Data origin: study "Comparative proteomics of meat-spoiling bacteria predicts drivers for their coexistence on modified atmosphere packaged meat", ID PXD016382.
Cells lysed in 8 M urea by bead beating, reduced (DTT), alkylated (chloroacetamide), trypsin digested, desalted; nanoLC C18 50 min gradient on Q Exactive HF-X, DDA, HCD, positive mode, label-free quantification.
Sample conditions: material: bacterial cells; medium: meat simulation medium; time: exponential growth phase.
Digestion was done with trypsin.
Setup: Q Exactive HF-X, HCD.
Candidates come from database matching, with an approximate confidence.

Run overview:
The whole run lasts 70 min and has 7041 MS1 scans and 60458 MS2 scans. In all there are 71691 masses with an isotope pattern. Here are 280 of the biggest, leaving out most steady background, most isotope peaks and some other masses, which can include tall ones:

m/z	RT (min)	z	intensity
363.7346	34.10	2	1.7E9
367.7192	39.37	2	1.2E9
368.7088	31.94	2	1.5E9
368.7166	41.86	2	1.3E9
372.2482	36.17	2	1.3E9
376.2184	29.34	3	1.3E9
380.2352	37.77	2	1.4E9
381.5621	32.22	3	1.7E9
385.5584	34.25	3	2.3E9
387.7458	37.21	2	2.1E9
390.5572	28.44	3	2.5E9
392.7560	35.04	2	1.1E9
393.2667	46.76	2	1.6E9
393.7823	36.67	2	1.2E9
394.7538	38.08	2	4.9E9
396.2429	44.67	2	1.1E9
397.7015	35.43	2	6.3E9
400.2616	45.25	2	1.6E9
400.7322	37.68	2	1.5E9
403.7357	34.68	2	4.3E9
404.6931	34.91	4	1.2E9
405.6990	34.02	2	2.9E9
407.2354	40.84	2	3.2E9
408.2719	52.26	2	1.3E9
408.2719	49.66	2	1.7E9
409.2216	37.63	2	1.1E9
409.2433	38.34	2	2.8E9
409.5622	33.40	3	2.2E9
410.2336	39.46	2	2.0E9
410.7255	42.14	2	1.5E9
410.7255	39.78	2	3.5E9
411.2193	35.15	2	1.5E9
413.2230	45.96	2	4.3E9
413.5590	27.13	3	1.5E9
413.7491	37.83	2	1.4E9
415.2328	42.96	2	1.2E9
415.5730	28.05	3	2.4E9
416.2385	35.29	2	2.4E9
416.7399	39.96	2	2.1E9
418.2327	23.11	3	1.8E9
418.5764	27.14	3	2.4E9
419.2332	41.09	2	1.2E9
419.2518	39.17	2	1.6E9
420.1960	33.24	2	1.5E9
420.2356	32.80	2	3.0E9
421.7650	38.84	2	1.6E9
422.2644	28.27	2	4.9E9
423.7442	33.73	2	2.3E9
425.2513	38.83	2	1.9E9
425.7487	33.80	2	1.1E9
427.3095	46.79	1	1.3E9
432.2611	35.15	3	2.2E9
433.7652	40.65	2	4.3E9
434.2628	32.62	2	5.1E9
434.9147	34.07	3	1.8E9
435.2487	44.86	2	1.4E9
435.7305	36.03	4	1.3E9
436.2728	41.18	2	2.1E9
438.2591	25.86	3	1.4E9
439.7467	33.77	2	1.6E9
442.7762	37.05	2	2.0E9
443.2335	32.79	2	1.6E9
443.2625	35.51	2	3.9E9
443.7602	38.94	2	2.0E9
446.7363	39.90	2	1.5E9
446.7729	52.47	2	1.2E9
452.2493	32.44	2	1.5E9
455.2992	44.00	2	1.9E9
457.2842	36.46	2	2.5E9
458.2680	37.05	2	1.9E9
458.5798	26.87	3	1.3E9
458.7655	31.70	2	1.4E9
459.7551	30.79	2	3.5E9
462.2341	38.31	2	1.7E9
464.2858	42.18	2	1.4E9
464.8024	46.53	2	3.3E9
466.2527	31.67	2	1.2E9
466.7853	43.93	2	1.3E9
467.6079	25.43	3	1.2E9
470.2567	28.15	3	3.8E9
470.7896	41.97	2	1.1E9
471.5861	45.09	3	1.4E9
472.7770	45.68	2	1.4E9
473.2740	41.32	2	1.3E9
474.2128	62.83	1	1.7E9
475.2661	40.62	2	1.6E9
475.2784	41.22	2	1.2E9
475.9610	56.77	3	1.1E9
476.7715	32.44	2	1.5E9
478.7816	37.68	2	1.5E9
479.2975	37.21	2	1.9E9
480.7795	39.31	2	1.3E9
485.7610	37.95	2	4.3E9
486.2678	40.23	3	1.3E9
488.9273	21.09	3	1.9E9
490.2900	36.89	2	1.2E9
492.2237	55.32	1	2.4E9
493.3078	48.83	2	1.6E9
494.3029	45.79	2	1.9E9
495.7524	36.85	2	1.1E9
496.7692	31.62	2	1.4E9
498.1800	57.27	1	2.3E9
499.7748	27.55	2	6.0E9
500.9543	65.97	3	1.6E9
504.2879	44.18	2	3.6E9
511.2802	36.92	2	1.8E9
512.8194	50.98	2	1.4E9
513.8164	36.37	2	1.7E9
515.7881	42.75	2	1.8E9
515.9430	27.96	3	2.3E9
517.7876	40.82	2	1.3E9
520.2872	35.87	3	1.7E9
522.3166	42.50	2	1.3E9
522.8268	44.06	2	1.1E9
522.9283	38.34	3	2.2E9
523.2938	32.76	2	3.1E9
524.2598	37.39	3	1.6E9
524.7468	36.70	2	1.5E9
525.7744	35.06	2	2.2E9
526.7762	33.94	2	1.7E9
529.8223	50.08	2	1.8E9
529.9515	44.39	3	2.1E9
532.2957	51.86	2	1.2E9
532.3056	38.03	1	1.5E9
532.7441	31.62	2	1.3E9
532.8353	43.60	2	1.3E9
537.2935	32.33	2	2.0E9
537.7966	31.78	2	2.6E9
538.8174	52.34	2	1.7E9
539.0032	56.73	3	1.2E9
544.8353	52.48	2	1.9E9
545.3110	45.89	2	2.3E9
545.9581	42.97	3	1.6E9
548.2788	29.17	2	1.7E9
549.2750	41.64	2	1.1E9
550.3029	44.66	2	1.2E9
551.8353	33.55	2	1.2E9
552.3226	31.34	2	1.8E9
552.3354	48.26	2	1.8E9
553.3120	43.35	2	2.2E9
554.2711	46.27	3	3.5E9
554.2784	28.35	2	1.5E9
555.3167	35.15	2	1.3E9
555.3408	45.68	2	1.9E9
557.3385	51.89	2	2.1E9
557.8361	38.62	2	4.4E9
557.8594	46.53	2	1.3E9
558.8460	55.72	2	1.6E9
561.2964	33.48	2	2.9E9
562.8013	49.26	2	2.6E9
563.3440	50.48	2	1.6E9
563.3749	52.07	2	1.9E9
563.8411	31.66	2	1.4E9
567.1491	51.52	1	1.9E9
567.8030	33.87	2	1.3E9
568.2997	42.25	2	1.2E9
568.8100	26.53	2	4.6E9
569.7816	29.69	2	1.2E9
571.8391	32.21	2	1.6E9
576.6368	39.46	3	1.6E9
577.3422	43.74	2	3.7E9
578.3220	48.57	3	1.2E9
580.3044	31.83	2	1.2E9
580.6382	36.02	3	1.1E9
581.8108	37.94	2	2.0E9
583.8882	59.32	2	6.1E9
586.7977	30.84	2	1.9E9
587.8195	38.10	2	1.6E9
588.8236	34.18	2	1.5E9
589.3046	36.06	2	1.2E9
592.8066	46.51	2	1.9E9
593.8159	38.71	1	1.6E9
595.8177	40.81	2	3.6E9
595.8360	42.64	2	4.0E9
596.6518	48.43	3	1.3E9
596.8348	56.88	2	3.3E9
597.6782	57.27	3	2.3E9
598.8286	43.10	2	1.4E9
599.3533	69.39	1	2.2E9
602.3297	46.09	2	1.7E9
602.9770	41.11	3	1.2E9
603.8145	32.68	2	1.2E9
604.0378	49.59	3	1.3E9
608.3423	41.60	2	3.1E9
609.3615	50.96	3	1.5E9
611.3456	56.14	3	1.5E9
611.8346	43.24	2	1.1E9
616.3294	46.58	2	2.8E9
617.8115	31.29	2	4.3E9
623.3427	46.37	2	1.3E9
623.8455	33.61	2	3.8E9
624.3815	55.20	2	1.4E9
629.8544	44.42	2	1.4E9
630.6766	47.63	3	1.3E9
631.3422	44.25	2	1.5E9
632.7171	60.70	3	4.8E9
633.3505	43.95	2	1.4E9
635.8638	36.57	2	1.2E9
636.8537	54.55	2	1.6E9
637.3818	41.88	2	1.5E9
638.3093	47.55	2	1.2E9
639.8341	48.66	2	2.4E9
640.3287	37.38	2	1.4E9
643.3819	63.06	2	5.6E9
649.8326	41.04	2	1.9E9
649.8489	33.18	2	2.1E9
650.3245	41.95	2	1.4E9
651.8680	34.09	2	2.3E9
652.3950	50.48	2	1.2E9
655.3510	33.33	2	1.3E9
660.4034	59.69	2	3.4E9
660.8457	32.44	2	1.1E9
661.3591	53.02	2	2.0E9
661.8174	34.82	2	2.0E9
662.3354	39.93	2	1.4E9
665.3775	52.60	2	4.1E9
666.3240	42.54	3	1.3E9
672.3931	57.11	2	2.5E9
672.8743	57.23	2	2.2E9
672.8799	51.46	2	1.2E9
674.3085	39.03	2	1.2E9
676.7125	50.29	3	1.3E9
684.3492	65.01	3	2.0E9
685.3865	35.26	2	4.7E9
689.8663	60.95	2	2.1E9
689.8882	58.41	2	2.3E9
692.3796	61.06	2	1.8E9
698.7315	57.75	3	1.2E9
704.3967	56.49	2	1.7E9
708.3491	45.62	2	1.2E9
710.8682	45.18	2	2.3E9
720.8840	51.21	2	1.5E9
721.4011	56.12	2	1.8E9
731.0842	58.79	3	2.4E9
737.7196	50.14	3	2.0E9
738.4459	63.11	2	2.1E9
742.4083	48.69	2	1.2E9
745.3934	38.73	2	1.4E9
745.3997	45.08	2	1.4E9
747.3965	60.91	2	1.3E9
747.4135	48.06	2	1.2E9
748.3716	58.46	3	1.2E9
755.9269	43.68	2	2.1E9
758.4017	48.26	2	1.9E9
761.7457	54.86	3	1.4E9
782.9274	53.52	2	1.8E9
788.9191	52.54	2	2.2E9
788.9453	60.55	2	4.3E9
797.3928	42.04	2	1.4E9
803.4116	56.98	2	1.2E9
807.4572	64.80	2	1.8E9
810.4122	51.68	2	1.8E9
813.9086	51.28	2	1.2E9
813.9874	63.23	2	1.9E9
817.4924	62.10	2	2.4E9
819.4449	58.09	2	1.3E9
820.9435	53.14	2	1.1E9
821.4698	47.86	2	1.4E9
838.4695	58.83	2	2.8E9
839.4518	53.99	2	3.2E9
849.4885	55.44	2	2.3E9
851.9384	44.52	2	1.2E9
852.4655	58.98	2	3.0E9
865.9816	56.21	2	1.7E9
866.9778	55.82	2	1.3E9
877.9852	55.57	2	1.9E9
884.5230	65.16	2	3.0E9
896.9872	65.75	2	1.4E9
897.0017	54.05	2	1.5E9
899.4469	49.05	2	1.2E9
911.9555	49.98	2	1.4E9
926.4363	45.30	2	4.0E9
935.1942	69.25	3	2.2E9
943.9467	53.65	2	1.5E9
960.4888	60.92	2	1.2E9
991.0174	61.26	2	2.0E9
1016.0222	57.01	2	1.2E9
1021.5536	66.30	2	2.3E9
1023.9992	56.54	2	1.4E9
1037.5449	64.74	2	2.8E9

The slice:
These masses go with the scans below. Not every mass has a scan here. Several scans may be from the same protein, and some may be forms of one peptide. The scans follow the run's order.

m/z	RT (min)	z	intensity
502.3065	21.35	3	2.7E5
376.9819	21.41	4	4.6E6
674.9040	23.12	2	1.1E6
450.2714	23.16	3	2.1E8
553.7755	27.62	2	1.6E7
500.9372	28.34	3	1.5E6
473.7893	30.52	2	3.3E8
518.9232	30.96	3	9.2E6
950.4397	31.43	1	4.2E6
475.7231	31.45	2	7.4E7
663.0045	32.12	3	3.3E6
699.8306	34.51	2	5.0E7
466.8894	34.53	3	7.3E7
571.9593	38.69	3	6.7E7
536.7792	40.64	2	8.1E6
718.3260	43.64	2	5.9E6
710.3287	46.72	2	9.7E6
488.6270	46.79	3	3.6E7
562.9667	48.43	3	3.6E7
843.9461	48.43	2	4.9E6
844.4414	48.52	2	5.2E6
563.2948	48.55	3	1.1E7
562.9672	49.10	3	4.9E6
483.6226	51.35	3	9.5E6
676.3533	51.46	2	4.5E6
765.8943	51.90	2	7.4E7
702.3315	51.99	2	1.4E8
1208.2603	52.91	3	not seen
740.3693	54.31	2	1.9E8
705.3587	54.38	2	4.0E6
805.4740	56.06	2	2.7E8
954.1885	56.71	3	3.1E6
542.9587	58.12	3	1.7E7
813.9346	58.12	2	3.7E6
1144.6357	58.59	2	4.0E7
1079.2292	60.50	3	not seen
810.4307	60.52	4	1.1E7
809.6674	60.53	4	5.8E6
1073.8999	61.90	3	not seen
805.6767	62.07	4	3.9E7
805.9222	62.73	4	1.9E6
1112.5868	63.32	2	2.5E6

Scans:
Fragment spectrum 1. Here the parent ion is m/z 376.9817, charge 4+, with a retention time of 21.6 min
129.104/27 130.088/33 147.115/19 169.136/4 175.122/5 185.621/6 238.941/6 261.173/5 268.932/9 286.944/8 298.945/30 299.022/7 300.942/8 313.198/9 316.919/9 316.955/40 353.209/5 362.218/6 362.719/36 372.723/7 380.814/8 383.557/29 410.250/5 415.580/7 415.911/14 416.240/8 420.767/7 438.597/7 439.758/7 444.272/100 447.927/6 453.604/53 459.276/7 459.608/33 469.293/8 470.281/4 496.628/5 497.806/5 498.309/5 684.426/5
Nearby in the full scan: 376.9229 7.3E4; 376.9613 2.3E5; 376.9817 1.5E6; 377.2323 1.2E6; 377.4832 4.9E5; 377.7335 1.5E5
Best match: RGRPVTGPGNRPLK
Match confidence: 99%
Annotation: y1-H2O (129.10); y1-NH3 (130.09); y1 (147.12); b3++ (185.62); b3-NH3 (353.21); b7++ (362.72); parent-NH3++++ (372.72); b11+++ (383.56); b12+++ (415.91); b9++ (439.76); b13+++ (453.60); y9++ (470.28); y6 (684.43)

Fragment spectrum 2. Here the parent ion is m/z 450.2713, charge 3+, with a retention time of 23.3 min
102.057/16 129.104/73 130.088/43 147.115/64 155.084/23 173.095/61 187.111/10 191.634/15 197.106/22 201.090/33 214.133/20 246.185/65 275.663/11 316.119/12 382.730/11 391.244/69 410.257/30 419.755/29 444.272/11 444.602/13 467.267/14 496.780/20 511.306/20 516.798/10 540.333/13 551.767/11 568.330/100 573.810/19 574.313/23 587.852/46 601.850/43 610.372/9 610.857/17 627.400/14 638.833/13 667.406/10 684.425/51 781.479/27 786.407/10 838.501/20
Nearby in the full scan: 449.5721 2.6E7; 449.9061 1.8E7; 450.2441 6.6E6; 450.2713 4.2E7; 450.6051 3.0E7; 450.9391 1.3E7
Best match: GRPVTGPGNRPLK
Match confidence: 99%
Annotation: y1-H2O (129.10); y1-NH3 (130.09); y1 (147.12); internal GP (155.08); b2-NH3 (197.11); b2 (214.13); b6-H2O++ (275.66); y7-NH3++ (382.73); y7++ (391.24); b4 (410.26); y8++ (419.76); parent-H2O+++ (444.27); parent-H2O+++ isotope (444.60); b10++ (496.78); b5 (511.31); a6 (540.33); b6 (568.33); b12++ (601.85); y5-NH3 (610.37); y5 (627.40); y6 (684.43); y7 (781.48); y8 (838.50)

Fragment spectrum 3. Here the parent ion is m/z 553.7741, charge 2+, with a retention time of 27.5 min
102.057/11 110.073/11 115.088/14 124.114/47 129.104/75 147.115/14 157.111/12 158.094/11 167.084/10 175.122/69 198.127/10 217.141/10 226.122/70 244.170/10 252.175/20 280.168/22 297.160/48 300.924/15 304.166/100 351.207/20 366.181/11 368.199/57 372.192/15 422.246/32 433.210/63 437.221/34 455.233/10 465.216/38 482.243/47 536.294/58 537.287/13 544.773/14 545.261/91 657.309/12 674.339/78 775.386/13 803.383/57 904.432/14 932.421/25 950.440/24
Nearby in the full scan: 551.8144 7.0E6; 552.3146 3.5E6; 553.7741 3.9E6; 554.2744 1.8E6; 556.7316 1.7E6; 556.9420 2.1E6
Best match: RGLMTDEER
Match confidence: 99%
Annotation: imm E (102.06); y1-H2O (157.11); y1-NH3 (158.09); y1 (175.12); y2 (304.17); y3 (433.21); parent-H2O++ (544.77); parent-NH3++ (545.26); b6-NH3 (657.31); b6 (674.34); a7 (775.39); b7 (803.38); a8 (904.43); b8 (932.42); y8 (950.44)

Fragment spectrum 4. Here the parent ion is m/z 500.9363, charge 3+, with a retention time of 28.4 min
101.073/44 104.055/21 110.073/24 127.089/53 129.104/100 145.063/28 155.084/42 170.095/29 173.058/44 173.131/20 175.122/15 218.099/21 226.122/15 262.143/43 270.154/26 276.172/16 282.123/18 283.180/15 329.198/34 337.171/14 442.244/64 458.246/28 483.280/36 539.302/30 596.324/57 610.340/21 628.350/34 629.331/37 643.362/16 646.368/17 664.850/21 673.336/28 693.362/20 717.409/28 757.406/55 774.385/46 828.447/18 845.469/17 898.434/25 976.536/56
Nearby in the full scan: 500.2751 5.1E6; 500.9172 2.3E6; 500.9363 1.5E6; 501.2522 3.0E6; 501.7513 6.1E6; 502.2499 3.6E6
Best match: QREITVTGT[Dehydrated]QETR
Match confidence: 25%
Other possibilities: QREITVTGTQE[Dehydrated]TR (10%); another sequence or form (65%)
These differ only in where the modification sits.
Annotation for the leading candidate: a1 (101.07); y1 (175.12); y2 (276.17); y6++ (337.17); b5-H2O (610.34); b5 (628.35); y6 (673.34); y7 (774.39)

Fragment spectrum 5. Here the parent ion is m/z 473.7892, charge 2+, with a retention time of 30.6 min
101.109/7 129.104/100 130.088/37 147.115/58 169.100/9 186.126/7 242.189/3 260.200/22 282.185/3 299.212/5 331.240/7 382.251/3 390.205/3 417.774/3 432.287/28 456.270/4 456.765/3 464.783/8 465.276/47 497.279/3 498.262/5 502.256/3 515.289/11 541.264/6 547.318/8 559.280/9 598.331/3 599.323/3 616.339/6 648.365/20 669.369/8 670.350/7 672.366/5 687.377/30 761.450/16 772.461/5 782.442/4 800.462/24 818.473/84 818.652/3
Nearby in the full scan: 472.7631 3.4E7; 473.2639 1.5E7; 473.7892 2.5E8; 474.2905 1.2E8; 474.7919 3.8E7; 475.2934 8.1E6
Best match: KGLTDTALK
Match confidence: 99%
Annotation: a1 (101.11); y1-H2O (129.10); y1-NH3 (130.09); y1 (147.12); b2-NH3 (169.10); b2 (186.13); y2-H2O (242.19); y2 (260.20); b3-NH3 (282.19); b3 (299.21); y3 (331.24); b4-H2O (382.25); y4 (432.29); parent-H2O++ (464.78); parent-NH3++ (465.28); b5-H2O (497.28); b5-NH3 (498.26); b5 (515.29); y5 (547.32); b6-H2O (598.33); b6 (616.34); y6 (648.37); b7-H2O (669.37); b7-NH3 (670.35); b7 (687.38); y7 (761.45); b8 (800.46); y8 (818.47)

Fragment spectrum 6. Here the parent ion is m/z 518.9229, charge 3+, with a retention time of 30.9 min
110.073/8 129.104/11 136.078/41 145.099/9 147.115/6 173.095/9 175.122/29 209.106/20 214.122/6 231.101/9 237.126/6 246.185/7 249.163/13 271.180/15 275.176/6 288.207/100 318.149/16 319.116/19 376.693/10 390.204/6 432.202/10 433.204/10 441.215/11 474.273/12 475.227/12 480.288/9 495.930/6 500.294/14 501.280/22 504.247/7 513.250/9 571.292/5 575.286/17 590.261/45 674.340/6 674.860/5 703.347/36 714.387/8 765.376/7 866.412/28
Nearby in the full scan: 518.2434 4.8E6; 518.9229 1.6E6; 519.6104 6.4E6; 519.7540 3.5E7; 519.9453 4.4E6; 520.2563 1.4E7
Best match: RGLMTDEERYER
Match confidence: 90%
Annotation: imm Y (136.08); y1 (175.12); y5++ (376.69); y6-H2O++ (432.20); y6++ (441.22); parent-NH3+++ (513.25); b6 (674.34)

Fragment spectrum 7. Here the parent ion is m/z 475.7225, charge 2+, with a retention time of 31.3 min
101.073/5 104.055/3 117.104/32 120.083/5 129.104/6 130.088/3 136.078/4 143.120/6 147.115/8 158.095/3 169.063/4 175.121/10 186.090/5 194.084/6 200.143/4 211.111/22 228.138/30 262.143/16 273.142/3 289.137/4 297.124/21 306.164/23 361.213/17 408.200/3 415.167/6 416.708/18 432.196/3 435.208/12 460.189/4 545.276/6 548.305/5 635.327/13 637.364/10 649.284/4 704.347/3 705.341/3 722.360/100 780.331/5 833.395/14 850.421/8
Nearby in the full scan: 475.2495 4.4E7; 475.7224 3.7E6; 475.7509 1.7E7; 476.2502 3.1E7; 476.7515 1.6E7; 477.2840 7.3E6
Best match: GLMTDEER
Match confidence: 90%
Annotation: imm M (104.06); a2 (143.12); y1-NH3 (158.10); y1 (175.12); y5 (649.28); y6 (780.33)

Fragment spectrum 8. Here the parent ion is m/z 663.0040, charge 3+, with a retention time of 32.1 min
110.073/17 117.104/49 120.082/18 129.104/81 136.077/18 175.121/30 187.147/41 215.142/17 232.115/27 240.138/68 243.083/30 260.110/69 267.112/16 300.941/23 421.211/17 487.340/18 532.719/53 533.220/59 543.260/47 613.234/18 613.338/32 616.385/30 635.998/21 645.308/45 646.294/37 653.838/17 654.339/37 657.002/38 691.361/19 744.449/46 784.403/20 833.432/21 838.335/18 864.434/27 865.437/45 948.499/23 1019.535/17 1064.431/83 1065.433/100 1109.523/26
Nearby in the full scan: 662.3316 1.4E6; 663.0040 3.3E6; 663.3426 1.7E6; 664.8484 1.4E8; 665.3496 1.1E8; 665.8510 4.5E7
Best match: EKYGQSFQAGM[Oxidation]GAEAIKR
Match confidence: 99%
Annotation: imm F (120.08); imm Y (136.08); y1 (175.12); b2-H2O (240.14); b3 (421.21); y4 (487.34); y5 (616.39); parent-H2O+++ (657.00); y13++ (691.36); y7 (744.45); y16-CH4SO++ (833.43); y16++ (865.44); y9 (948.50); y10 (1019.54)

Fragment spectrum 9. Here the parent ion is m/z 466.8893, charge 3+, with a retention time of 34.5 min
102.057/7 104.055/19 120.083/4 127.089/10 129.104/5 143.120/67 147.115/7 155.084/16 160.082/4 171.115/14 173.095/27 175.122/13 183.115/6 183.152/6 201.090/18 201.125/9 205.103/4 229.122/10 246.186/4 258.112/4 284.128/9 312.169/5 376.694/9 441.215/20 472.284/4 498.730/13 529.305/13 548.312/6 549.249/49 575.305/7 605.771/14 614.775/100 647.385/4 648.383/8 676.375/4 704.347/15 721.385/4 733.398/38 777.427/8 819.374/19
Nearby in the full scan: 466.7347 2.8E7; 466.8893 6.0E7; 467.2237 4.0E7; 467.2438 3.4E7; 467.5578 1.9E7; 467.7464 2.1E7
Compared with scan 6, this peptide measures about 156.10 Da lighter. The peaks in common include that scan's y1, y5++ and y6++.
Best match: GLMTDEERYER
Match confidence: 99%
Annotation: imm E (102.06); imm M (104.06); a2 (143.12); b2 (171.12); y1 (175.12); y4++ (312.17); y5++ (376.69); y6++ (441.22); y7++ (498.73); y8++ (549.25); y9-H2O++ (605.77); y9++ (614.78)
Probable co-eluting peptide: AEGFGPEVK, 2+, precursor 467.24. Ions: y1 (147.12); b2 (201.09); y2 (246.19); b3 (258.11); y4 (472.28); y5 (529.31); y6 (676.38); y7 (733.40)

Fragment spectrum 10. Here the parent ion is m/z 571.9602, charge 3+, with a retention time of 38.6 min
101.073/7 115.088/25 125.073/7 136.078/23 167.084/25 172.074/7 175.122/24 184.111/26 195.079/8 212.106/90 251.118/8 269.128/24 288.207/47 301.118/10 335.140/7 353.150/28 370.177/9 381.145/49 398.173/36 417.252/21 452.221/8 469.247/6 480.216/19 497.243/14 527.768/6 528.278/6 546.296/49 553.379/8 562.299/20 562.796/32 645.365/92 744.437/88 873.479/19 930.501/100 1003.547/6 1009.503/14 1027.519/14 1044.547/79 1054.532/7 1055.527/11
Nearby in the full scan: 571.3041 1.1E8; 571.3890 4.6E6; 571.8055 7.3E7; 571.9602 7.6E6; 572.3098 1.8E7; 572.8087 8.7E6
Best match: YGQSFQAGMGAEAIKR
Match confidence: 60%
Other possibilities: another sequence or form (40%)
Annotation: imm Y (136.08); y1 (175.12); y7 (744.44); y10 (1003.55)

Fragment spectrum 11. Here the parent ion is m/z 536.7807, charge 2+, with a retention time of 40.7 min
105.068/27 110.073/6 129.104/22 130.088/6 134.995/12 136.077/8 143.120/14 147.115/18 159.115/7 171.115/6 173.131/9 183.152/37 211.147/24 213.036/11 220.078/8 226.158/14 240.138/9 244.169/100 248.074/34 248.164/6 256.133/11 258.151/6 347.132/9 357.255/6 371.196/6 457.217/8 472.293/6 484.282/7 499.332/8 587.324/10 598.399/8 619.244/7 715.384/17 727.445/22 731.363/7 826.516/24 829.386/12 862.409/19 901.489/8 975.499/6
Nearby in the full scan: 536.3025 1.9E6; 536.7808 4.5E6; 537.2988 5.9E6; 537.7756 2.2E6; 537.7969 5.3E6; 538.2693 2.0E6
Best match: PLMDGSIDPK
Match confidence: 99%
Annotation: y1-H2O (129.10); y1-NH3 (130.09); y1 (147.12); a2 (183.15); b2 (211.15); y2-H2O (226.16); internal GSI-H2O (240.14); y2 (244.17); internal GSI (258.15); b4 (457.22); y7 (731.36); b8 (829.39); y8 (862.41); y9 (975.50)

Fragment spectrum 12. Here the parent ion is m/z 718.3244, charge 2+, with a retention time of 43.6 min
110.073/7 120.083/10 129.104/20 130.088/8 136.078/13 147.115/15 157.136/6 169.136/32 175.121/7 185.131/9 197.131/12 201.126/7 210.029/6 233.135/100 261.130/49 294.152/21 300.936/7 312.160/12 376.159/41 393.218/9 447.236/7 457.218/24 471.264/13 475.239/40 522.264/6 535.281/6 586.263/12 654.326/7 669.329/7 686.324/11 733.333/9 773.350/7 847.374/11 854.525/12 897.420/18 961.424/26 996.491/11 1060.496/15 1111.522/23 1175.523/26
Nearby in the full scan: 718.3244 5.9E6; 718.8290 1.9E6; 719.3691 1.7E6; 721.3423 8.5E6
Best match: M[Oxidation]LDVNNFEYM[Oxidation]K
Match confidence: 99%
Annotation: imm F (120.08); y1-H2O (129.10); y1-NH3 (130.09); imm Y (136.08); y1 (147.12); b2-CH4SO (197.13); a2 (233.14); b2 (261.13); y2 (294.15); b3-CH4SO (312.16); b3 (376.16); y3-CH4SO (393.22); y3 (457.22); internal VNNF (475.24); y4-CH4SO (522.26); y4 (586.26); y5-CH4SO (669.33); parent-CH4SO++ (686.32); y5 (733.33); y6 (847.37); y7-CH4SO (897.42); y7 (961.42); y8-CH4SO (996.49); y8 (1060.50); y9-CH4SO (1111.52); y9 (1175.52)

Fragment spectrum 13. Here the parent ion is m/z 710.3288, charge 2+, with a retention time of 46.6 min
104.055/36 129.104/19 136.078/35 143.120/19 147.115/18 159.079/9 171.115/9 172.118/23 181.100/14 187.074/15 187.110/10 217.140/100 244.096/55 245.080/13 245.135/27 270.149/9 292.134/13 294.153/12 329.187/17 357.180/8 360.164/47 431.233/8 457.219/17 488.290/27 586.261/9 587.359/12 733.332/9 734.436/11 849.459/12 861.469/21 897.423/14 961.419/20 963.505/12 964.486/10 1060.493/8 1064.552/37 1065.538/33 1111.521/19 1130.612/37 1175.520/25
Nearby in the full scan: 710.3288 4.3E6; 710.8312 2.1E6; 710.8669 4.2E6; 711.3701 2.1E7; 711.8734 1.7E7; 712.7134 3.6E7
Against scan 12, this peptide measures about 15.99 Da lighter. Recurring here: scan 12's y1, y2, y3, y4, y5, y7, y8 and y9. Moved by the same mass: that scan's b2 to 245.14, b3 to 360.16.
Best match: MLDVNNFEYM[Oxidation]K
Match confidence: 99%
Annotation: imm M (104.06); y1-H2O (129.10); imm Y (136.08); y1 (147.12); a2 (217.14); b2 (245.14); y2 (294.15); b3 (360.16); y3 (457.22); y4 (586.26); y5 (733.33); y7-CH4SO (897.42); y7 (961.42); y8 (1060.49); y9-CH4SO (1111.52); y9 (1175.52)
Probable co-eluting peptide: DAGITNDFVGGQVK, 2+, precursor 710.87. Ions: b2 (187.07); b3 (244.10); b4 (357.18); y5 (488.29); y6 (587.36); y8 (849.46); y9 (963.51); y10 (1064.55)

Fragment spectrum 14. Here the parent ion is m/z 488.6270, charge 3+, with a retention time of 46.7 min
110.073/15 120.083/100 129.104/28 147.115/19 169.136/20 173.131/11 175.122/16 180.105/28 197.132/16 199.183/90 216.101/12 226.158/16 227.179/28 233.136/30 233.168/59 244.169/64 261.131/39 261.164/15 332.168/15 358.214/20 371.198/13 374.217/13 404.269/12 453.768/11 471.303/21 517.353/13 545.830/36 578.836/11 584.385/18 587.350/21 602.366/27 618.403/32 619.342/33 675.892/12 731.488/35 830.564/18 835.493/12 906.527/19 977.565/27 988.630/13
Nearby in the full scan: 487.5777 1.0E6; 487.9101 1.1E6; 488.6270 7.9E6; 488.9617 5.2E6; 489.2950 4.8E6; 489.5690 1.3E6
Best match: ILM[Oxidation]LAANHILNPK
Match confidence: 99%
Annotation: imm H (110.07); y1-H2O (129.10); y1 (147.12); a2 (199.18); y2-H2O (226.16); b2 (227.18); internal LM[Oxidation]-CO (233.14); y2 (244.17); internal LM[Oxidation] (261.13); internal M[Oxidation]LA (332.17); y3 (358.21); b3 (374.22); y8++ (453.77); y4 (471.30); y10++ (545.83); y5 (584.39); y12++ (675.89); y7 (835.49); y8 (906.53); y9 (977.57)

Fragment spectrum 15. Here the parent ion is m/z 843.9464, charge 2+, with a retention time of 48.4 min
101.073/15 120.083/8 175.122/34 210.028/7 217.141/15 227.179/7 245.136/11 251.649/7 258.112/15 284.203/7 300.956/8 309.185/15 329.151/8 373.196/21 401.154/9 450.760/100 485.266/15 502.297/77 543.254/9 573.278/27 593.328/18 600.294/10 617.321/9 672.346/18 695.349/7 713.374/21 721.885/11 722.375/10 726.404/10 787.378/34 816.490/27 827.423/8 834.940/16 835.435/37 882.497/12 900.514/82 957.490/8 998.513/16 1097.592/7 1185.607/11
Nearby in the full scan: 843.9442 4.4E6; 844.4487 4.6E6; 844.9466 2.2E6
Best match: MLQEAVDGLIDNGRR
Match confidence: 99%
Annotation: imm Q (101.07); y1 (175.12); a2 (217.14); internal LI (227.18); b2 (245.14); internal QE (258.11); internal GLI (284.20); internal QEA (329.15); b3 (373.20); y8++ (450.76); y4-NH3 (485.27); y4 (502.30); b5 (573.28); y11++ (593.33); y5-NH3 (600.29); y5 (617.32); b6 (672.35); y6-NH3 (713.37); y13++ (721.89); b7 (787.38); parent-H2O++ (834.94); parent-NH3++ (835.44); y8-H2O (882.50); y8 (900.51); b9 (957.49); y9-NH3 (998.51); y10-NH3 (1097.59); b11 (1185.61)

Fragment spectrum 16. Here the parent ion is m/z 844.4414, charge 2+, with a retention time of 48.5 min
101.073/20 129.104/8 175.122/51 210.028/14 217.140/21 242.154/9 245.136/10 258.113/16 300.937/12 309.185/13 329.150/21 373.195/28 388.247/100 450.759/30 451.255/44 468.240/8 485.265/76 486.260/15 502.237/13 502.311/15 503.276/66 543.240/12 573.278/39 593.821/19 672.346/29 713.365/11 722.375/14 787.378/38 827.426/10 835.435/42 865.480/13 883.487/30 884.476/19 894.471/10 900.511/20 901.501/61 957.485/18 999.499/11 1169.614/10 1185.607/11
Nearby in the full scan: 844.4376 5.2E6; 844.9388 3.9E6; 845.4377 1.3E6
Relative to scan 15, the neutral mass is about 0.99 Da heavier. Recurring here: that scan's b2, b3, b5, b6, b7, b9, b11 and y1. Moved by the same mass, divided by the ion's charge: that scan's y4 to 503.28, y8 to 901.50, y8++ to 451.26, y11++ to 593.82, y13++ to 722.38.
Best match: MLQEAVDGLIDN[Deamidated]GRR
Match confidence: 99%
Annotation: imm Q (101.07); y1 (175.12); a2 (217.14); internal LQ (242.15); b2 (245.14); internal QE (258.11); internal QEA (329.15); b3 (373.20); y3 (388.25); y8++ (451.26); y4-H2O (485.27); b4 (502.24); y4 (503.28); b5 (573.28); y11++ (593.82); b6 (672.35); y13-H2O++ (713.37); y13++ (722.38); b7 (787.38); parent-H2O++ (835.44); y8-H2O (883.49); y8-NH3 (884.48); y8 (901.50); b9 (957.49); y9-NH3 (999.50); y11-NH3 (1169.61); b11 (1185.61)

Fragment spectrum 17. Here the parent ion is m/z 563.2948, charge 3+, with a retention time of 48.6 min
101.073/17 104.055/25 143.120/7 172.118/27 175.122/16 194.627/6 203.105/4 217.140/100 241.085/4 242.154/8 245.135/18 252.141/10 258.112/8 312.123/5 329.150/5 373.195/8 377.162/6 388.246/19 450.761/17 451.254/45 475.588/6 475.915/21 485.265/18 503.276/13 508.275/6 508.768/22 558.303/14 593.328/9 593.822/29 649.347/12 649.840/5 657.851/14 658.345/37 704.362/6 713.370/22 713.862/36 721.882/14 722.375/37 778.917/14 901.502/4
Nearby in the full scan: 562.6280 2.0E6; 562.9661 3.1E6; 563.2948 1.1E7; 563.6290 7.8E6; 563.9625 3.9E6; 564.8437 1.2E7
The same neutral mass as scan 16, in a different charge state and at about the same time. Shared peaks include scan 16's b3, y1, y3, y4, y8, y8++, y11++ and y13++.
Best match: MLQEAVDGLIDN[Deamidated]GRR
Match confidence: 99%
Annotation: imm Q (101.07); imm M (104.06); y1 (175.12); y3++ (194.63); a2 (217.14); internal LQ (242.15); b2 (245.14); y4++ (252.14); internal QE (258.11); internal QEA (329.15); b3 (373.20); y3 (388.25); y8++ (451.25); y4-H2O (485.27); y4 (503.28); y9++ (508.77); y10++ (558.30); y11++ (593.82); y12++ (658.35); y13-NH3++ (713.86); y13++ (722.38); y14++ (778.92); y8 (901.50)

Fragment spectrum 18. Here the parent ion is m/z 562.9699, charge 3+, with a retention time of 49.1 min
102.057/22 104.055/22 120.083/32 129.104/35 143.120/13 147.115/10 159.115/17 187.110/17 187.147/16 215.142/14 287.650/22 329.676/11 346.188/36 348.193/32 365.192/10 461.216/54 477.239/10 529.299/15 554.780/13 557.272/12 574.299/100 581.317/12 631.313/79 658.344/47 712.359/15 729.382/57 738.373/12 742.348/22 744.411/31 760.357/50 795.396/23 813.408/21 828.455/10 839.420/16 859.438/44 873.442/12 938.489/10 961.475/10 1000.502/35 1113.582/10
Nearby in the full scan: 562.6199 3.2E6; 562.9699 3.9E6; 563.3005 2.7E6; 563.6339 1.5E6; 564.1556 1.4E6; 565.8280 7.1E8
Best match: RMLQEAVDGLIDNGR
Match confidence: 90%
Annotation: imm E (102.06); imm M (104.06); b5++ (329.68); y3 (346.19); b6++ (365.19); y4 (461.22); b4 (529.30); y5-NH3 (557.27); y5 (574.30); b5 (658.34); b6-NH3 (712.36); b6 (729.38); y7 (744.41); b7 (828.46); y8 (859.44); b9 (1000.50); b10 (1113.58)
Probable co-eluting peptide: TKGFFMTLEGPEGSGK, 3+, precursor 562.62. Ions: y1 (147.12); y4 (348.19); y5 (477.24); b5 (581.32); y7 (631.31); y8 (760.36); b7 (813.41); y9 (873.44)

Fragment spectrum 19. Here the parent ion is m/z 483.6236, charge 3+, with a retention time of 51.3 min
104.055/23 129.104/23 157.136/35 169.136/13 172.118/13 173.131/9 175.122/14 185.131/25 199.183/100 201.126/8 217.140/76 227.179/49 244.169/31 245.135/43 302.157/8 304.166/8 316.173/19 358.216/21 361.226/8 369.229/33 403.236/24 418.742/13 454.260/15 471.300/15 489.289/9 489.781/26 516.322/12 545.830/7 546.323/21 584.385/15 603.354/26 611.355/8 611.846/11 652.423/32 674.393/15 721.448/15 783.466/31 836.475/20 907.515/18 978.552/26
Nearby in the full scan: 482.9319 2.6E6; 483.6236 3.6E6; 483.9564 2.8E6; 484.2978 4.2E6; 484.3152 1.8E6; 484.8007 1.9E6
Compared with scan 14, this peptide measures about 15.01 Da lighter. Shared peaks include that scan's b2, y2 and y5.
Best match: ILMLAAN[Deamidated]HILNPK
Match confidence: 99%
Annotation: imm M (104.06); y1-H2O (129.10); internal LA-CO (157.14); internal LA (185.13); a2 (199.18); internal LM-CO (217.14); b2 (227.18); y2 (244.17); internal LM (245.14); internal MLA (316.17); b3 (358.22); y6++ (361.23); y7++ (418.74); y8++ (454.26); b4 (471.30); b9++ (489.78); b10++ (546.32); y5 (584.39); b11++ (603.35); y11++ (611.85); y6 (721.45); y7 (836.48); y8 (907.52); b9 (978.55)

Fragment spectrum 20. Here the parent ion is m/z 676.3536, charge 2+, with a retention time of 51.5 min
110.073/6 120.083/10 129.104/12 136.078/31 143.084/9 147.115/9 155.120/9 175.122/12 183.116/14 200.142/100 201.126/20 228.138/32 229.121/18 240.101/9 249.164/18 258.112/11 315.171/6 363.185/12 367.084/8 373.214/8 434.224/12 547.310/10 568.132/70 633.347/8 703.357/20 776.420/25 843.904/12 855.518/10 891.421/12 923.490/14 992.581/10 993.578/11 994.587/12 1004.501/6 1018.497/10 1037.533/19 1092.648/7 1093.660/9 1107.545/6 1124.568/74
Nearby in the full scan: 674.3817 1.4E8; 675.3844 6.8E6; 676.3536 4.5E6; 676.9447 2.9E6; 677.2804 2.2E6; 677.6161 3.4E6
Best match: NISNFTQLAGMR
Match confidence: 99%
Annotation: imm F (120.08); y1 (175.12); internal IS-H2O (183.12); a2 (200.14); internal IS (201.13); b2 (228.14); b3 (315.17); y3 (363.19); y4 (434.22); y5 (547.31); y7 (776.42); y8 (923.49); y9 (1037.53); y10-NH3 (1107.55); y10 (1124.57)

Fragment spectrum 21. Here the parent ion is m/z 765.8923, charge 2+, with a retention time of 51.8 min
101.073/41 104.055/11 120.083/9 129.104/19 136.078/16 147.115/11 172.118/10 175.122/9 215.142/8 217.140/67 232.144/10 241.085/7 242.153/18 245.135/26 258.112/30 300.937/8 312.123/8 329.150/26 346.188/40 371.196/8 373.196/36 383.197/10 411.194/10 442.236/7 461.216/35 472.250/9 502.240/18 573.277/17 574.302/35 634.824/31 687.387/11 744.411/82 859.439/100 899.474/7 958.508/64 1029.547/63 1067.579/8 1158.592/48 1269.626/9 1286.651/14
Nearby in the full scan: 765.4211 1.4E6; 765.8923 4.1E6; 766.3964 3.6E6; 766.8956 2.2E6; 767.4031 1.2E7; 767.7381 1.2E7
Compared with scan 15, the neutral mass is about 156.11 Da lighter. The peaks in common include that scan's b2, b3, b5 and y1. Shifted by that mass: scan 15's y4 to 346.19 (y3 here), y5 to 461.22 (y4 here), y8 to 744.41 (y7 here).
Best match: MLQEAVDGLIDNGR
Match confidence: 99%
Annotation: imm Q (101.07); imm M (104.06); y1 (175.12); a2 (217.14); y2 (232.14); internal LQ (242.15); b2 (245.14); internal QE (258.11); internal QEA (329.15); y3 (346.19); internal LQE (371.20); b3 (373.20); internal LQEA (442.24); y4 (461.22); b4 (502.24); b5 (573.28); y5 (574.30); y12-H2O++ (634.82); y6 (687.39); y7 (744.41); y8 (859.44); y9 (958.51); y10 (1029.55); y11 (1158.59); y12-NH3 (1269.63); y12 (1286.65)

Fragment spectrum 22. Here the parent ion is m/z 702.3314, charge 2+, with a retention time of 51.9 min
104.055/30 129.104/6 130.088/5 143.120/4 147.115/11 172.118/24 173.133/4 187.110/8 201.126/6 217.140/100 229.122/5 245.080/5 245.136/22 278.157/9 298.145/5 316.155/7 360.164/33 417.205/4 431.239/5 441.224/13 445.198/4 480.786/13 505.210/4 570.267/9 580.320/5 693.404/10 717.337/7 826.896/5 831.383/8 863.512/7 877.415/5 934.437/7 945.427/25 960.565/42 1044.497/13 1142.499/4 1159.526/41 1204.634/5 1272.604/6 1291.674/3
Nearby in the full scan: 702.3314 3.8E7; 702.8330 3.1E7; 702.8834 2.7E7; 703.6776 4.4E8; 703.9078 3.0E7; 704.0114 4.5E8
Against scan 13, the neutral mass is about 15.99 Da lighter. Shared peaks include scan 13's b2, b3 and y1. Shifted by that mass: that scan's y2 to 278.16, y3 to 441.22, y4 to 570.27, y5 to 717.34, y7 to 945.43.
Best match: MLDVNNFEYMK
Match confidence: 99%
Annotation: imm M (104.06); y1-H2O (129.10); y1-NH3 (130.09); y1 (147.12); a2 (217.14); internal LD (229.12); b2 (245.14); y2 (278.16); b3 (360.16); y3 (441.22); internal NNFE (505.21); y4 (570.27); y5 (717.34); y6 (831.38); y7 (945.43); y8 (1044.50); y9-NH3 (1142.50); y9 (1159.53); y10 (1272.60)
Probable co-eluting peptide: LSDEPGIIEIYR, 2+, precursor 702.88. Ions: b2 (201.13); b3 (316.16); b4 (445.20); y4 (580.32); y5 (693.40); y7 (863.51); y8 (960.57); y10 (1204.63); y11 (1291.67)

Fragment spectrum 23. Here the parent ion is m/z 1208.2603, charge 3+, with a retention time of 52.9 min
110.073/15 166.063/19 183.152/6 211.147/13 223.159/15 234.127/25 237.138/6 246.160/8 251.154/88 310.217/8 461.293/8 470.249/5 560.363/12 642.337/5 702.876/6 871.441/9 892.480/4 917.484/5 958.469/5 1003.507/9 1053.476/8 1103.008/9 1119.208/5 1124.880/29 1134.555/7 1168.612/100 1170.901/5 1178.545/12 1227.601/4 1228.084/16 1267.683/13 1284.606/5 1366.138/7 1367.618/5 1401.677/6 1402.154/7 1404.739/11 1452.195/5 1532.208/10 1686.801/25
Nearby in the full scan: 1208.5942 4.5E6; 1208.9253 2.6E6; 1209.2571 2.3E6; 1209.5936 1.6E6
Best match: LHPLVC[Carbamidomethyl]TAYNADFDGDQMAVHVPLSPEAQAEAR
Match confidence: 90%
Annotation: imm H (110.07); internal PL-CO (183.15); internal PL (211.15); a2 (223.16); internal VH (237.14); y2 (246.16); b2 (251.15); internal PLV (310.22); b4 (461.29); internal PLVC[Carbamidomethyl] (470.25); b5 (560.36); internal PLVC[Carbamidomethyl]TA (642.34); y13++ (702.88); y8 (871.44); b8 (892.48); y17++ (917.48); y9 (958.47); y19++ (1003.51); y31+++ (1124.88); y21++ (1134.56); y11 (1168.61); b21++ (1178.55); y23++ (1227.60); b22++ (1228.08); y12 (1267.68); y24++ (1284.61); y25++ (1366.14); y26++ (1401.68); y13 (1404.74); y27++ (1452.20); y28++ (1532.21); y31++ (1686.80)

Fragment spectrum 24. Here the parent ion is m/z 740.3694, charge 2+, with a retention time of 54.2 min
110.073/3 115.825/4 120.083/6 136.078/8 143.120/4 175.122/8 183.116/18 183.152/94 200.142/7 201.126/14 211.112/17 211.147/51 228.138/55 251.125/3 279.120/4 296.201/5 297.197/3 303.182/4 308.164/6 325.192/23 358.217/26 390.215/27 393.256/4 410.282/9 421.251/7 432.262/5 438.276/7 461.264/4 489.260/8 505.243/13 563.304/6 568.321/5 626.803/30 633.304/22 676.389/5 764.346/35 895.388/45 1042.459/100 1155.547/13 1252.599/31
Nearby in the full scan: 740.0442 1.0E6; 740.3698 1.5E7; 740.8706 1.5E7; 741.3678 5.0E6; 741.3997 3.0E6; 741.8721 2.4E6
Best match: LNPIFMMQDSGAR
Match confidence: 99%
Annotation: imm F (120.08); y1 (175.12); internal PI-CO (183.15); a2 (200.14); b2-NH3 (211.11); internal PI (211.15); b2 (228.14); internal FM-CO (251.13); internal FM (279.12); a3 (297.20); y3 (303.18); b3-NH3 (308.16); b3 (325.19); internal PIF (358.22); y4 (390.22); a4 (410.28); b4-NH3 (421.25); b4 (438.28); internal PIFM (489.26); y5 (505.24); b5-NH3 (568.32); y11++ (626.80); y6 (633.30); y7 (764.35); y8 (895.39); y9 (1042.46); y10 (1155.55); y11 (1252.60)

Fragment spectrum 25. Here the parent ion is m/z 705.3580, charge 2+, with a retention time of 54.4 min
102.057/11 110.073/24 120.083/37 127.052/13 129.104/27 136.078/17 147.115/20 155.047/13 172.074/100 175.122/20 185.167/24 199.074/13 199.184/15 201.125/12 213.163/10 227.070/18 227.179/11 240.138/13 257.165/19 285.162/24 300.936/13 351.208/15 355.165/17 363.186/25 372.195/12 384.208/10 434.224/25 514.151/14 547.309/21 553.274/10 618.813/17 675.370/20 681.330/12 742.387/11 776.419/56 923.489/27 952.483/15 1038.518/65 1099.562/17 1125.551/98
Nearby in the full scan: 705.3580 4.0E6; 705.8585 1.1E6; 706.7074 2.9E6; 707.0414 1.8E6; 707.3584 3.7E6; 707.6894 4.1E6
Against scan 20, this peptide measures about 58.01 Da heavier. The peaks in common include scan 20's y1, y3, y4, y5, y7 and y8.
Best match: GNISN[Deamidated]FTQLAGMR
Match confidence: 99%
Annotation: imm F (120.08); b2-NH3 (155.05); b2 (172.07); y1 (175.12); internal IS (201.13); a3 (257.17); b3 (285.16); b4-NH3 (355.17); y3 (363.19); b4 (372.20); y4 (434.22); y5 (547.31); y6 (675.37); y7 (776.42); y8 (923.49); y9 (1038.52); y10 (1125.55)

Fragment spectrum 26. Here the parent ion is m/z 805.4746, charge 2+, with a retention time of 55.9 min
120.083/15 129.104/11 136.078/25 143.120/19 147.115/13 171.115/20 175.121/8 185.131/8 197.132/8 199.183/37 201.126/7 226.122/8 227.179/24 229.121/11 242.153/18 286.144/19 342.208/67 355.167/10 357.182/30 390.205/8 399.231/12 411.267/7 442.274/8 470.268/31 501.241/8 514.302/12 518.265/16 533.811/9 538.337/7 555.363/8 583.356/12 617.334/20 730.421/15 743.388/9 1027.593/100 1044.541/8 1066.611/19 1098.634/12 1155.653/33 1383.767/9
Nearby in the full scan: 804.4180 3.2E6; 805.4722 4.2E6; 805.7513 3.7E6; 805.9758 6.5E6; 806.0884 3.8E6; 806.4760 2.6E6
Best match: LLDLGAPSIIVQNEK
Match confidence: 99%
Annotation: y1-H2O (129.10); internal LG-CO (143.12); y1 (147.12); internal LG (171.12); a2 (199.18); internal SI (201.13); internal GAP (226.12); b2 (227.18); internal LD (229.12); internal LGA (242.15); internal DLG (286.14); b3 (342.21); internal DLGA (357.18); y3 (390.21); internal LDLG (399.23); internal PSII (411.27); y4-NH3 (501.24); y9++ (514.30); y4 (518.27); a6 (555.36); b6 (583.36); y5 (617.33); y6 (730.42); y9 (1027.59); y10 (1098.63); y11 (1155.65); y13 (1383.77)

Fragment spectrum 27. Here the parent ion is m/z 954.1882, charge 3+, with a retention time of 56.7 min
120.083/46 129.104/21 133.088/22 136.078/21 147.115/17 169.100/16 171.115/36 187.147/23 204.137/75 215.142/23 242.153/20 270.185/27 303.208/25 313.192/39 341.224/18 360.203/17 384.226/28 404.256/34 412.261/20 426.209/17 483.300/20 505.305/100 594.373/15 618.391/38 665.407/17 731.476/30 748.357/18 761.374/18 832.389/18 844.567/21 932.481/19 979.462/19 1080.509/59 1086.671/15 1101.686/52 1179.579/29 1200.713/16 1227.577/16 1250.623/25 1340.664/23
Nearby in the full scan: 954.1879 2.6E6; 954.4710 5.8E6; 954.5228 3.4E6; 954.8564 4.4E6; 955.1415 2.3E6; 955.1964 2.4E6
Best match: VAVAAASLGNETFTAEQNNQLLITTVGK
Match confidence: 99%
Annotation: imm F (120.08); y1-H2O (129.10); y1 (147.12); b2 (171.12); y2 (204.14); internal QL (242.15); b3 (270.19); y3 (303.21); internal AVAA (313.19); b4 (341.22); y4 (404.26); b5 (412.26); b6 (483.30); y5 (505.31); y6 (618.39); b8-H2O (665.41); y7 (731.48); y8 (844.57); y10 (1086.67); y11 (1200.71)
Probable co-eluting peptide: TLEEGQAVTFEVEDGQR, 2+, precursor 954.47. Ions: b2 (215.14); y3 (360.20); y7 (832.39); y8 (979.46); y9 (1080.51); y10 (1179.58); y11 (1250.62)

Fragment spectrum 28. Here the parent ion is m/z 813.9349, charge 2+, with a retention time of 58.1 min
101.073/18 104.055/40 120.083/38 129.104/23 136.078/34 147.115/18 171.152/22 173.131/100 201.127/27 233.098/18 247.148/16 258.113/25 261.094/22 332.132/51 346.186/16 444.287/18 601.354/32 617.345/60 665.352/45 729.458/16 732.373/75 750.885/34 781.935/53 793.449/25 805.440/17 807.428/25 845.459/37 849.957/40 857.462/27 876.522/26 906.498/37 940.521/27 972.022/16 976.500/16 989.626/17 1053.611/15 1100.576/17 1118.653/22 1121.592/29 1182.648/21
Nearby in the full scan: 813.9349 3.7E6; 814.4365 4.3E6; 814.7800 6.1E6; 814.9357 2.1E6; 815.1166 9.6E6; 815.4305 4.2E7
Best match: EMAIELFKPFVM[Oxidation]R
Match confidence: 98%
Annotation: imm M (104.06); imm F (120.08); a2 (233.10); b2 (261.09); b3 (332.13); y5-CH4SO (601.35); y5 (665.35); parent-CH4SO++ (781.94); y6 (793.45); y7-CH4SO (876.52); y7 (940.52); y8 (1053.61); y9-CH4SO (1118.65); y9 (1182.65)

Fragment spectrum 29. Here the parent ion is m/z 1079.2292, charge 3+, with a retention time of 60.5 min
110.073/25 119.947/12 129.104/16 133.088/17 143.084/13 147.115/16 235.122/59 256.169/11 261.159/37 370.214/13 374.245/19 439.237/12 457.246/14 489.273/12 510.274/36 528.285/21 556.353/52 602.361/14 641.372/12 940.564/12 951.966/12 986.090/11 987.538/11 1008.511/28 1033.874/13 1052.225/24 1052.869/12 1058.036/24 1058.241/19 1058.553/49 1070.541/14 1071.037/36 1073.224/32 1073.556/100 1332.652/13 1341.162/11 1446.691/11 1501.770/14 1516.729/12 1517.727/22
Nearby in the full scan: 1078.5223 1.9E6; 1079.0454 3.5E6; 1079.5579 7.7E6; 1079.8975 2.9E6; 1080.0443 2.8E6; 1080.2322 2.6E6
Best match: HPETNEVM[Oxidation]IRPDELFTQEIAEAIPAAGIK
Match confidence: 45%
Other possibilities: WNGVQWEFISSTKETEDIKNQLIVADGK (5%); another sequence or form (50%)
Another sequence also explains some of the peaks.
Annotation for the leading candidate: imm H (110.07); y1 (147.12); b2 (235.12); y6 (556.35); y10 (940.56); parent-H2O+++ (1073.22); parent-NH3+++ (1073.56)

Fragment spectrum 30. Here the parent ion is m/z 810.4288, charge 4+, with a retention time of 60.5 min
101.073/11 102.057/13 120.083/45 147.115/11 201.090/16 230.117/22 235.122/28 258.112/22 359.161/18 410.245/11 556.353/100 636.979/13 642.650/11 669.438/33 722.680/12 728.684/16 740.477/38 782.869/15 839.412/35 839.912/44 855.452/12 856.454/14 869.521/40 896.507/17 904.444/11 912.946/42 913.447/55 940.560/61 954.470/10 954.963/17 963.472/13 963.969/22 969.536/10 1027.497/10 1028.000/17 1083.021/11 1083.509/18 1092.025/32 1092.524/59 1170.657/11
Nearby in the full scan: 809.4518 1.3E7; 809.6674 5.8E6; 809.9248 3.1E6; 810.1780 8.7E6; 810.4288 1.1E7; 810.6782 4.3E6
Best match: HPETNEVM[Oxidation]IRPDELFTQEIAEAIPAAGIK via the M+3 peak
Match confidence: 90%
Annotation: imm Q (101.07); imm E (102.06); imm F (120.08); y1 (147.12); internal AE (201.09); internal TQ (230.12); b2 (235.12); internal QE (258.11); internal TQE (359.16); internal PAAGI (410.25); y6 (556.35); b16+++ (642.65); y7 (669.44); y8 (740.48); b13++ (782.87); b14++ (839.41); b14++ isotope (839.91); y9 (869.52); b15++ (912.95); b15++ isotope (913.45); y10 (940.56); b16-H2O++ (954.47); b16-NH3++ (954.96); b16++ (963.47); b16++ isotope (963.97); b17++ (1027.50); b17++ isotope (1028.00); b18-H2O++ (1083.02); b18-NH3++ (1083.51); b18++ (1092.03); b18++ isotope (1092.52)

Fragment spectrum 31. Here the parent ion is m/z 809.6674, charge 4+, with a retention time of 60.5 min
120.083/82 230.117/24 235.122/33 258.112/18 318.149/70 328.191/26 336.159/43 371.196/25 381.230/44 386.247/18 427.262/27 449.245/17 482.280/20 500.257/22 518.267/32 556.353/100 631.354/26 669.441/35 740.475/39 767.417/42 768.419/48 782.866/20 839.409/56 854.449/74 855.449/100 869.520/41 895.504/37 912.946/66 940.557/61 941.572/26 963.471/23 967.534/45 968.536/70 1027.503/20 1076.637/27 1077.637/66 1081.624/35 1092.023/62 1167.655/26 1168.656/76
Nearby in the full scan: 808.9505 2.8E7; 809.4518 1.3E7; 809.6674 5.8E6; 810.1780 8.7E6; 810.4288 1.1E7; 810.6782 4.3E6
Best match: HPETNEVM[Oxidation]IRPDELFTQEIAEAIPAAGIK
Match confidence: 90%
Annotation: imm F (120.08); b2 (235.12); internal QEI (371.20); internal IRPD (482.28); y6 (556.35); y7 (669.44); y8 (740.48); b13++ (782.87); b14++ (839.41); y9 (869.52); b15++ (912.95); y10 (940.56); b16++ (963.47); b17++ (1027.50); b18++ (1092.02)

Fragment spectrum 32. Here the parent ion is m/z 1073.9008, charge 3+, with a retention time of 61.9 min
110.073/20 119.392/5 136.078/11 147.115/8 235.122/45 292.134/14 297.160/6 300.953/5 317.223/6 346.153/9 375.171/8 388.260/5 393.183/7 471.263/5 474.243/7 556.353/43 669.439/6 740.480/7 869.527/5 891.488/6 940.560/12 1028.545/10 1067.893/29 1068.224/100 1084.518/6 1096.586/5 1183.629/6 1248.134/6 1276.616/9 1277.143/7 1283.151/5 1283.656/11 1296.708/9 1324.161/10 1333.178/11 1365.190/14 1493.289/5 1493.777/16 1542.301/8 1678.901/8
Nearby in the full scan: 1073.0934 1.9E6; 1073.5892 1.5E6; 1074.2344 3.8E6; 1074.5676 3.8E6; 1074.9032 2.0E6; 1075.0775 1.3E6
Compared with scan 31, this peptide measures about 15.96 Da lighter. Recurring here: scan 31's b2, y6, y7, y8, y9 and y10.
Best match: HPETNEVMIRPDELFTQEIAEAIPAAGIK
Match confidence: 90%
Annotation: imm H (110.07); y1 (147.12); b2 (235.12); internal PAAG (297.16); y3 (317.22); b3-H2O (346.15); y4 (388.26); y6 (556.35); y7 (669.44); y8 (740.48); y9 (869.53); y10 (940.56); parent-H2O+++ (1067.89); parent-NH3+++ (1068.22); b23-NH3++ (1324.16); y27++ (1493.29); y27++ isotope (1493.78)

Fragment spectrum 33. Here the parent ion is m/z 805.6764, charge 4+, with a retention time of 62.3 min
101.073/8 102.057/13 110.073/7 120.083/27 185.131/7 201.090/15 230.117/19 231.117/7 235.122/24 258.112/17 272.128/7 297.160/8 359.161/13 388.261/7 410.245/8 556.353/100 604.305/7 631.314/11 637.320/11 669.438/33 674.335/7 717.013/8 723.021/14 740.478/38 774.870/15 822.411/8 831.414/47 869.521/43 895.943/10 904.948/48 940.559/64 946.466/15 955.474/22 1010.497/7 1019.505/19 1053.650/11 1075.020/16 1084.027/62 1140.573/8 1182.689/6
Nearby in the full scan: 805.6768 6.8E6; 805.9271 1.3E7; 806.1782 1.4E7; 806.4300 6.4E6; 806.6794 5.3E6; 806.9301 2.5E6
Same neutral mass as scan 32, at another charge and at about the same time. The peaks in common include that scan's b2, y4, y6, y7, y8, y9 and y10.
Best match: HPETNEVMIRPDELFTQEIAEAIPAAGIK
Match confidence: 99%
Annotation: imm Q (101.07); imm E (102.06); imm H (110.07); imm F (120.08); internal IA (185.13); internal AE (201.09); internal TQ (230.12); b2 (235.12); internal QE (258.11); internal AEA (272.13); internal PAAG (297.16); internal TQE (359.16); y4 (388.26); internal PAAGI (410.25); y6 (556.35); b10++ (604.31); b16+++ (637.32); y7 (669.44); b18+++ (723.02); y8 (740.48); b13++ (774.87); b14-H2O++ (822.41); b14++ (831.41); y9 (869.52); b15-H2O++ (895.94); b15++ (904.95); y10 (940.56); b16-H2O++ (946.47); b16++ (955.47); b17-H2O++ (1010.50); b17++ (1019.51); y11 (1053.65); b18-H2O++ (1075.02); b18++ (1084.03); b19++ (1140.57); y12 (1182.69)

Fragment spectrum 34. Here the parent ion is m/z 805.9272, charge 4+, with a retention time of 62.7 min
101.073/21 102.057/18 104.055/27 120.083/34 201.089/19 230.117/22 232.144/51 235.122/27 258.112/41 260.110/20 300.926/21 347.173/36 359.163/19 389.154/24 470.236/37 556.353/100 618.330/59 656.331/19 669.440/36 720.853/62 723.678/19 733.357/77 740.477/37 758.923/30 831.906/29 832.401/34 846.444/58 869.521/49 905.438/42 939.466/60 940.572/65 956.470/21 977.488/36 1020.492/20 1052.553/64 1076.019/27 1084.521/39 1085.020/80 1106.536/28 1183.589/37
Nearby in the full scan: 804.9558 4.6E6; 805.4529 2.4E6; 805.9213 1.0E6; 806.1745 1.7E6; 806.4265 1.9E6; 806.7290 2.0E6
Compared with scan 32, this peptide measures about 1.00 Da heavier. Shared peaks include that scan's b2, y6, y7, y8 and y9.
Best match: HPETN[Deamidated]EVMIRPDELFTQEIAEAIPAAGIK
Match confidence: 70%
Other possibilities: another sequence or form (30%)
Annotation: imm Q (101.07); imm E (102.06); imm M (104.06); imm F (120.08); b2 (235.12); internal TQE (359.16); y6 (556.35); y7 (669.44); y8 (740.48); b14++ (831.91); b14++ isotope (832.40); y9 (869.52); b15++ (905.44); b18++ (1084.52); b18++ isotope (1085.02)

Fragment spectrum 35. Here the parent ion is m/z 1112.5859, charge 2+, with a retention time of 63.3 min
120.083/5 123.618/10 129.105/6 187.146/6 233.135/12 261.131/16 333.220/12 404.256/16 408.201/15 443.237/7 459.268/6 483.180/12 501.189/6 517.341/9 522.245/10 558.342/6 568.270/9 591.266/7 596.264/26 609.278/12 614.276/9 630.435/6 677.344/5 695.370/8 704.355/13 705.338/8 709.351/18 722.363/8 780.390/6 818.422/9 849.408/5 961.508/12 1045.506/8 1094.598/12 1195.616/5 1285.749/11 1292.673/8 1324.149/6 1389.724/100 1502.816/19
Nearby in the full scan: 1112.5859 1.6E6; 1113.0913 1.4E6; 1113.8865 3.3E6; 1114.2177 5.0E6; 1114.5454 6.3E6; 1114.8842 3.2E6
Best match: M[Oxidation]IFNSILPPSFPYLNEPTK
Match confidence: 98%
Annotation: imm F (120.08); y1-H2O (129.11); a2 (233.14); b2 (261.13); b3 (408.20); b4 (522.25); b5-H2O (591.27); b5 (609.28); y12++ (695.37); b6-H2O (704.36); b6-NH3 (705.34); b6 (722.36); b7-NH3 (818.42); y8 (961.51); y10 (1195.62); y11 (1292.67); y12 (1389.72); y13 (1502.82)

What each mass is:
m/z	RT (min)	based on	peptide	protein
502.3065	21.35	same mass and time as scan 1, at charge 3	RGRPVTGPGNRPLK	rpoC
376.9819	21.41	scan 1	RGRPVTGPGNRPLK	rpoC
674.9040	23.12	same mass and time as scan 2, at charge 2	GRPVTGPGNRPLK	rpoC
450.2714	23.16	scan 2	GRPVTGPGNRPLK	rpoC
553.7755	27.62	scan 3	RGLMTDEER	rpoC
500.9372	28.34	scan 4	QREITVTGT[Dehydrated]QETR (only a guess)	rpoC, if the peptide is right
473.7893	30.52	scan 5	KGLTDTALK	rpoC
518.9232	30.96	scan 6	RGLMTDEERYER	rpoC
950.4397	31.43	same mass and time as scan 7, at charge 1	GLMTDEER	rpoC
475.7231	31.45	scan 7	GLMTDEER	rpoC
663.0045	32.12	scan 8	EKYGQSFQAGM[Oxidation]GAEAIKR	rpoC
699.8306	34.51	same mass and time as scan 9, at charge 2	GLMTDEERYER	rpoC
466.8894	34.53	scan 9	GLMTDEERYER	rpoC
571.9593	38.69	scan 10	YGQSFQAGMGAEAIKR (uncertain)	rpoC, if the peptide is right
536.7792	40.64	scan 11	PLMDGSIDPK	rpoC
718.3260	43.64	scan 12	M[Oxidation]LDVNNFEYM[Oxidation]K	rpoC
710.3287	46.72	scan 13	MLDVNNFEYM[Oxidation]K	rpoC
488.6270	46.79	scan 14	ILM[Oxidation]LAANHILNPK	rpoC
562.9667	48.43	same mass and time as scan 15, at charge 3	MLQEAVDGLIDNGRR	rpoC
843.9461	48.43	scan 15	MLQEAVDGLIDNGRR	rpoC
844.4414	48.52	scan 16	MLQEAVDGLIDN[Deamidated]GRR	rpoC
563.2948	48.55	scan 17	MLQEAVDGLIDN[Deamidated]GRR	rpoC
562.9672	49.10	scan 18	RMLQEAVDGLIDNGR	rpoC
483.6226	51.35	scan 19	ILMLAAN[Deamidated]HILNPK	rpoC
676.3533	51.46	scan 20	NISNFTQLAGMR	rpoC
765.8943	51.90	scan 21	MLQEAVDGLIDNGR	rpoC
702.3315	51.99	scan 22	MLDVNNFEYMK	rpoC
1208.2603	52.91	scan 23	LHPLVC[Carbamidomethyl]TAYNADFDGDQMAVHVPLSPEAQAEAR	rpoC
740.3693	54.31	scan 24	LNPIFMMQDSGAR	rpoC
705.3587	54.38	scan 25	GNISN[Deamidated]FTQLAGMR	rpoC
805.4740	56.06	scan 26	LLDLGAPSIIVQNEK	rpoC
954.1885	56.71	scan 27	VAVAAASLGNETFTAEQNNQLLITTVGK	rpoC
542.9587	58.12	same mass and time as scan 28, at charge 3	EMAIELFKPFVM[Oxidation]R	rpoC
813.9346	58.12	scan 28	EMAIELFKPFVM[Oxidation]R	rpoC
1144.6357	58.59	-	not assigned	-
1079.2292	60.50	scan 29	HPETNEVM[Oxidation]IRPDELFTQEIAEAIPAAGIK (only a guess)	rpoC, if the peptide is right
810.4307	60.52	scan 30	HPETNEVM[Oxidation]IRPDELFTQEIAEAIPAAGIK via the M+3 peak	rpoC
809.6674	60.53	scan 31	HPETNEVM[Oxidation]IRPDELFTQEIAEAIPAAGIK	rpoC
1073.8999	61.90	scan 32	HPETNEVMIRPDELFTQEIAEAIPAAGIK	rpoC
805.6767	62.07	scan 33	HPETNEVMIRPDELFTQEIAEAIPAAGIK	rpoC
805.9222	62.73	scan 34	HPETN[Deamidated]EVMIRPDELFTQEIAEAIPAAGIK (uncertain)	rpoC, if the peptide is right
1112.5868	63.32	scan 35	M[Oxidation]IFNSILPPSFPYLNEPTK	rpoC

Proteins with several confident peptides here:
- Scans 1, 2, 3, 5, 6, 7, 8, 9, 11, 12, 13, 14, 15, 16, 17, 18, 19, 20, 21, 22, 23, 24, 25, 26, 27, 28, 30, 31, 32, 33 and 35: 23 peptides of DNA-directed RNA polymerase subunit beta' (rpoC, P77839). These scans cover residues 1-11, 160-177, 271-314, 360-372, 438-483, 537-583, 689-700, 723-748, 785-793, 854-882 and 1023-1032 of its 1053 residues. Scans 4, 10, 29 and 34 may belong here too.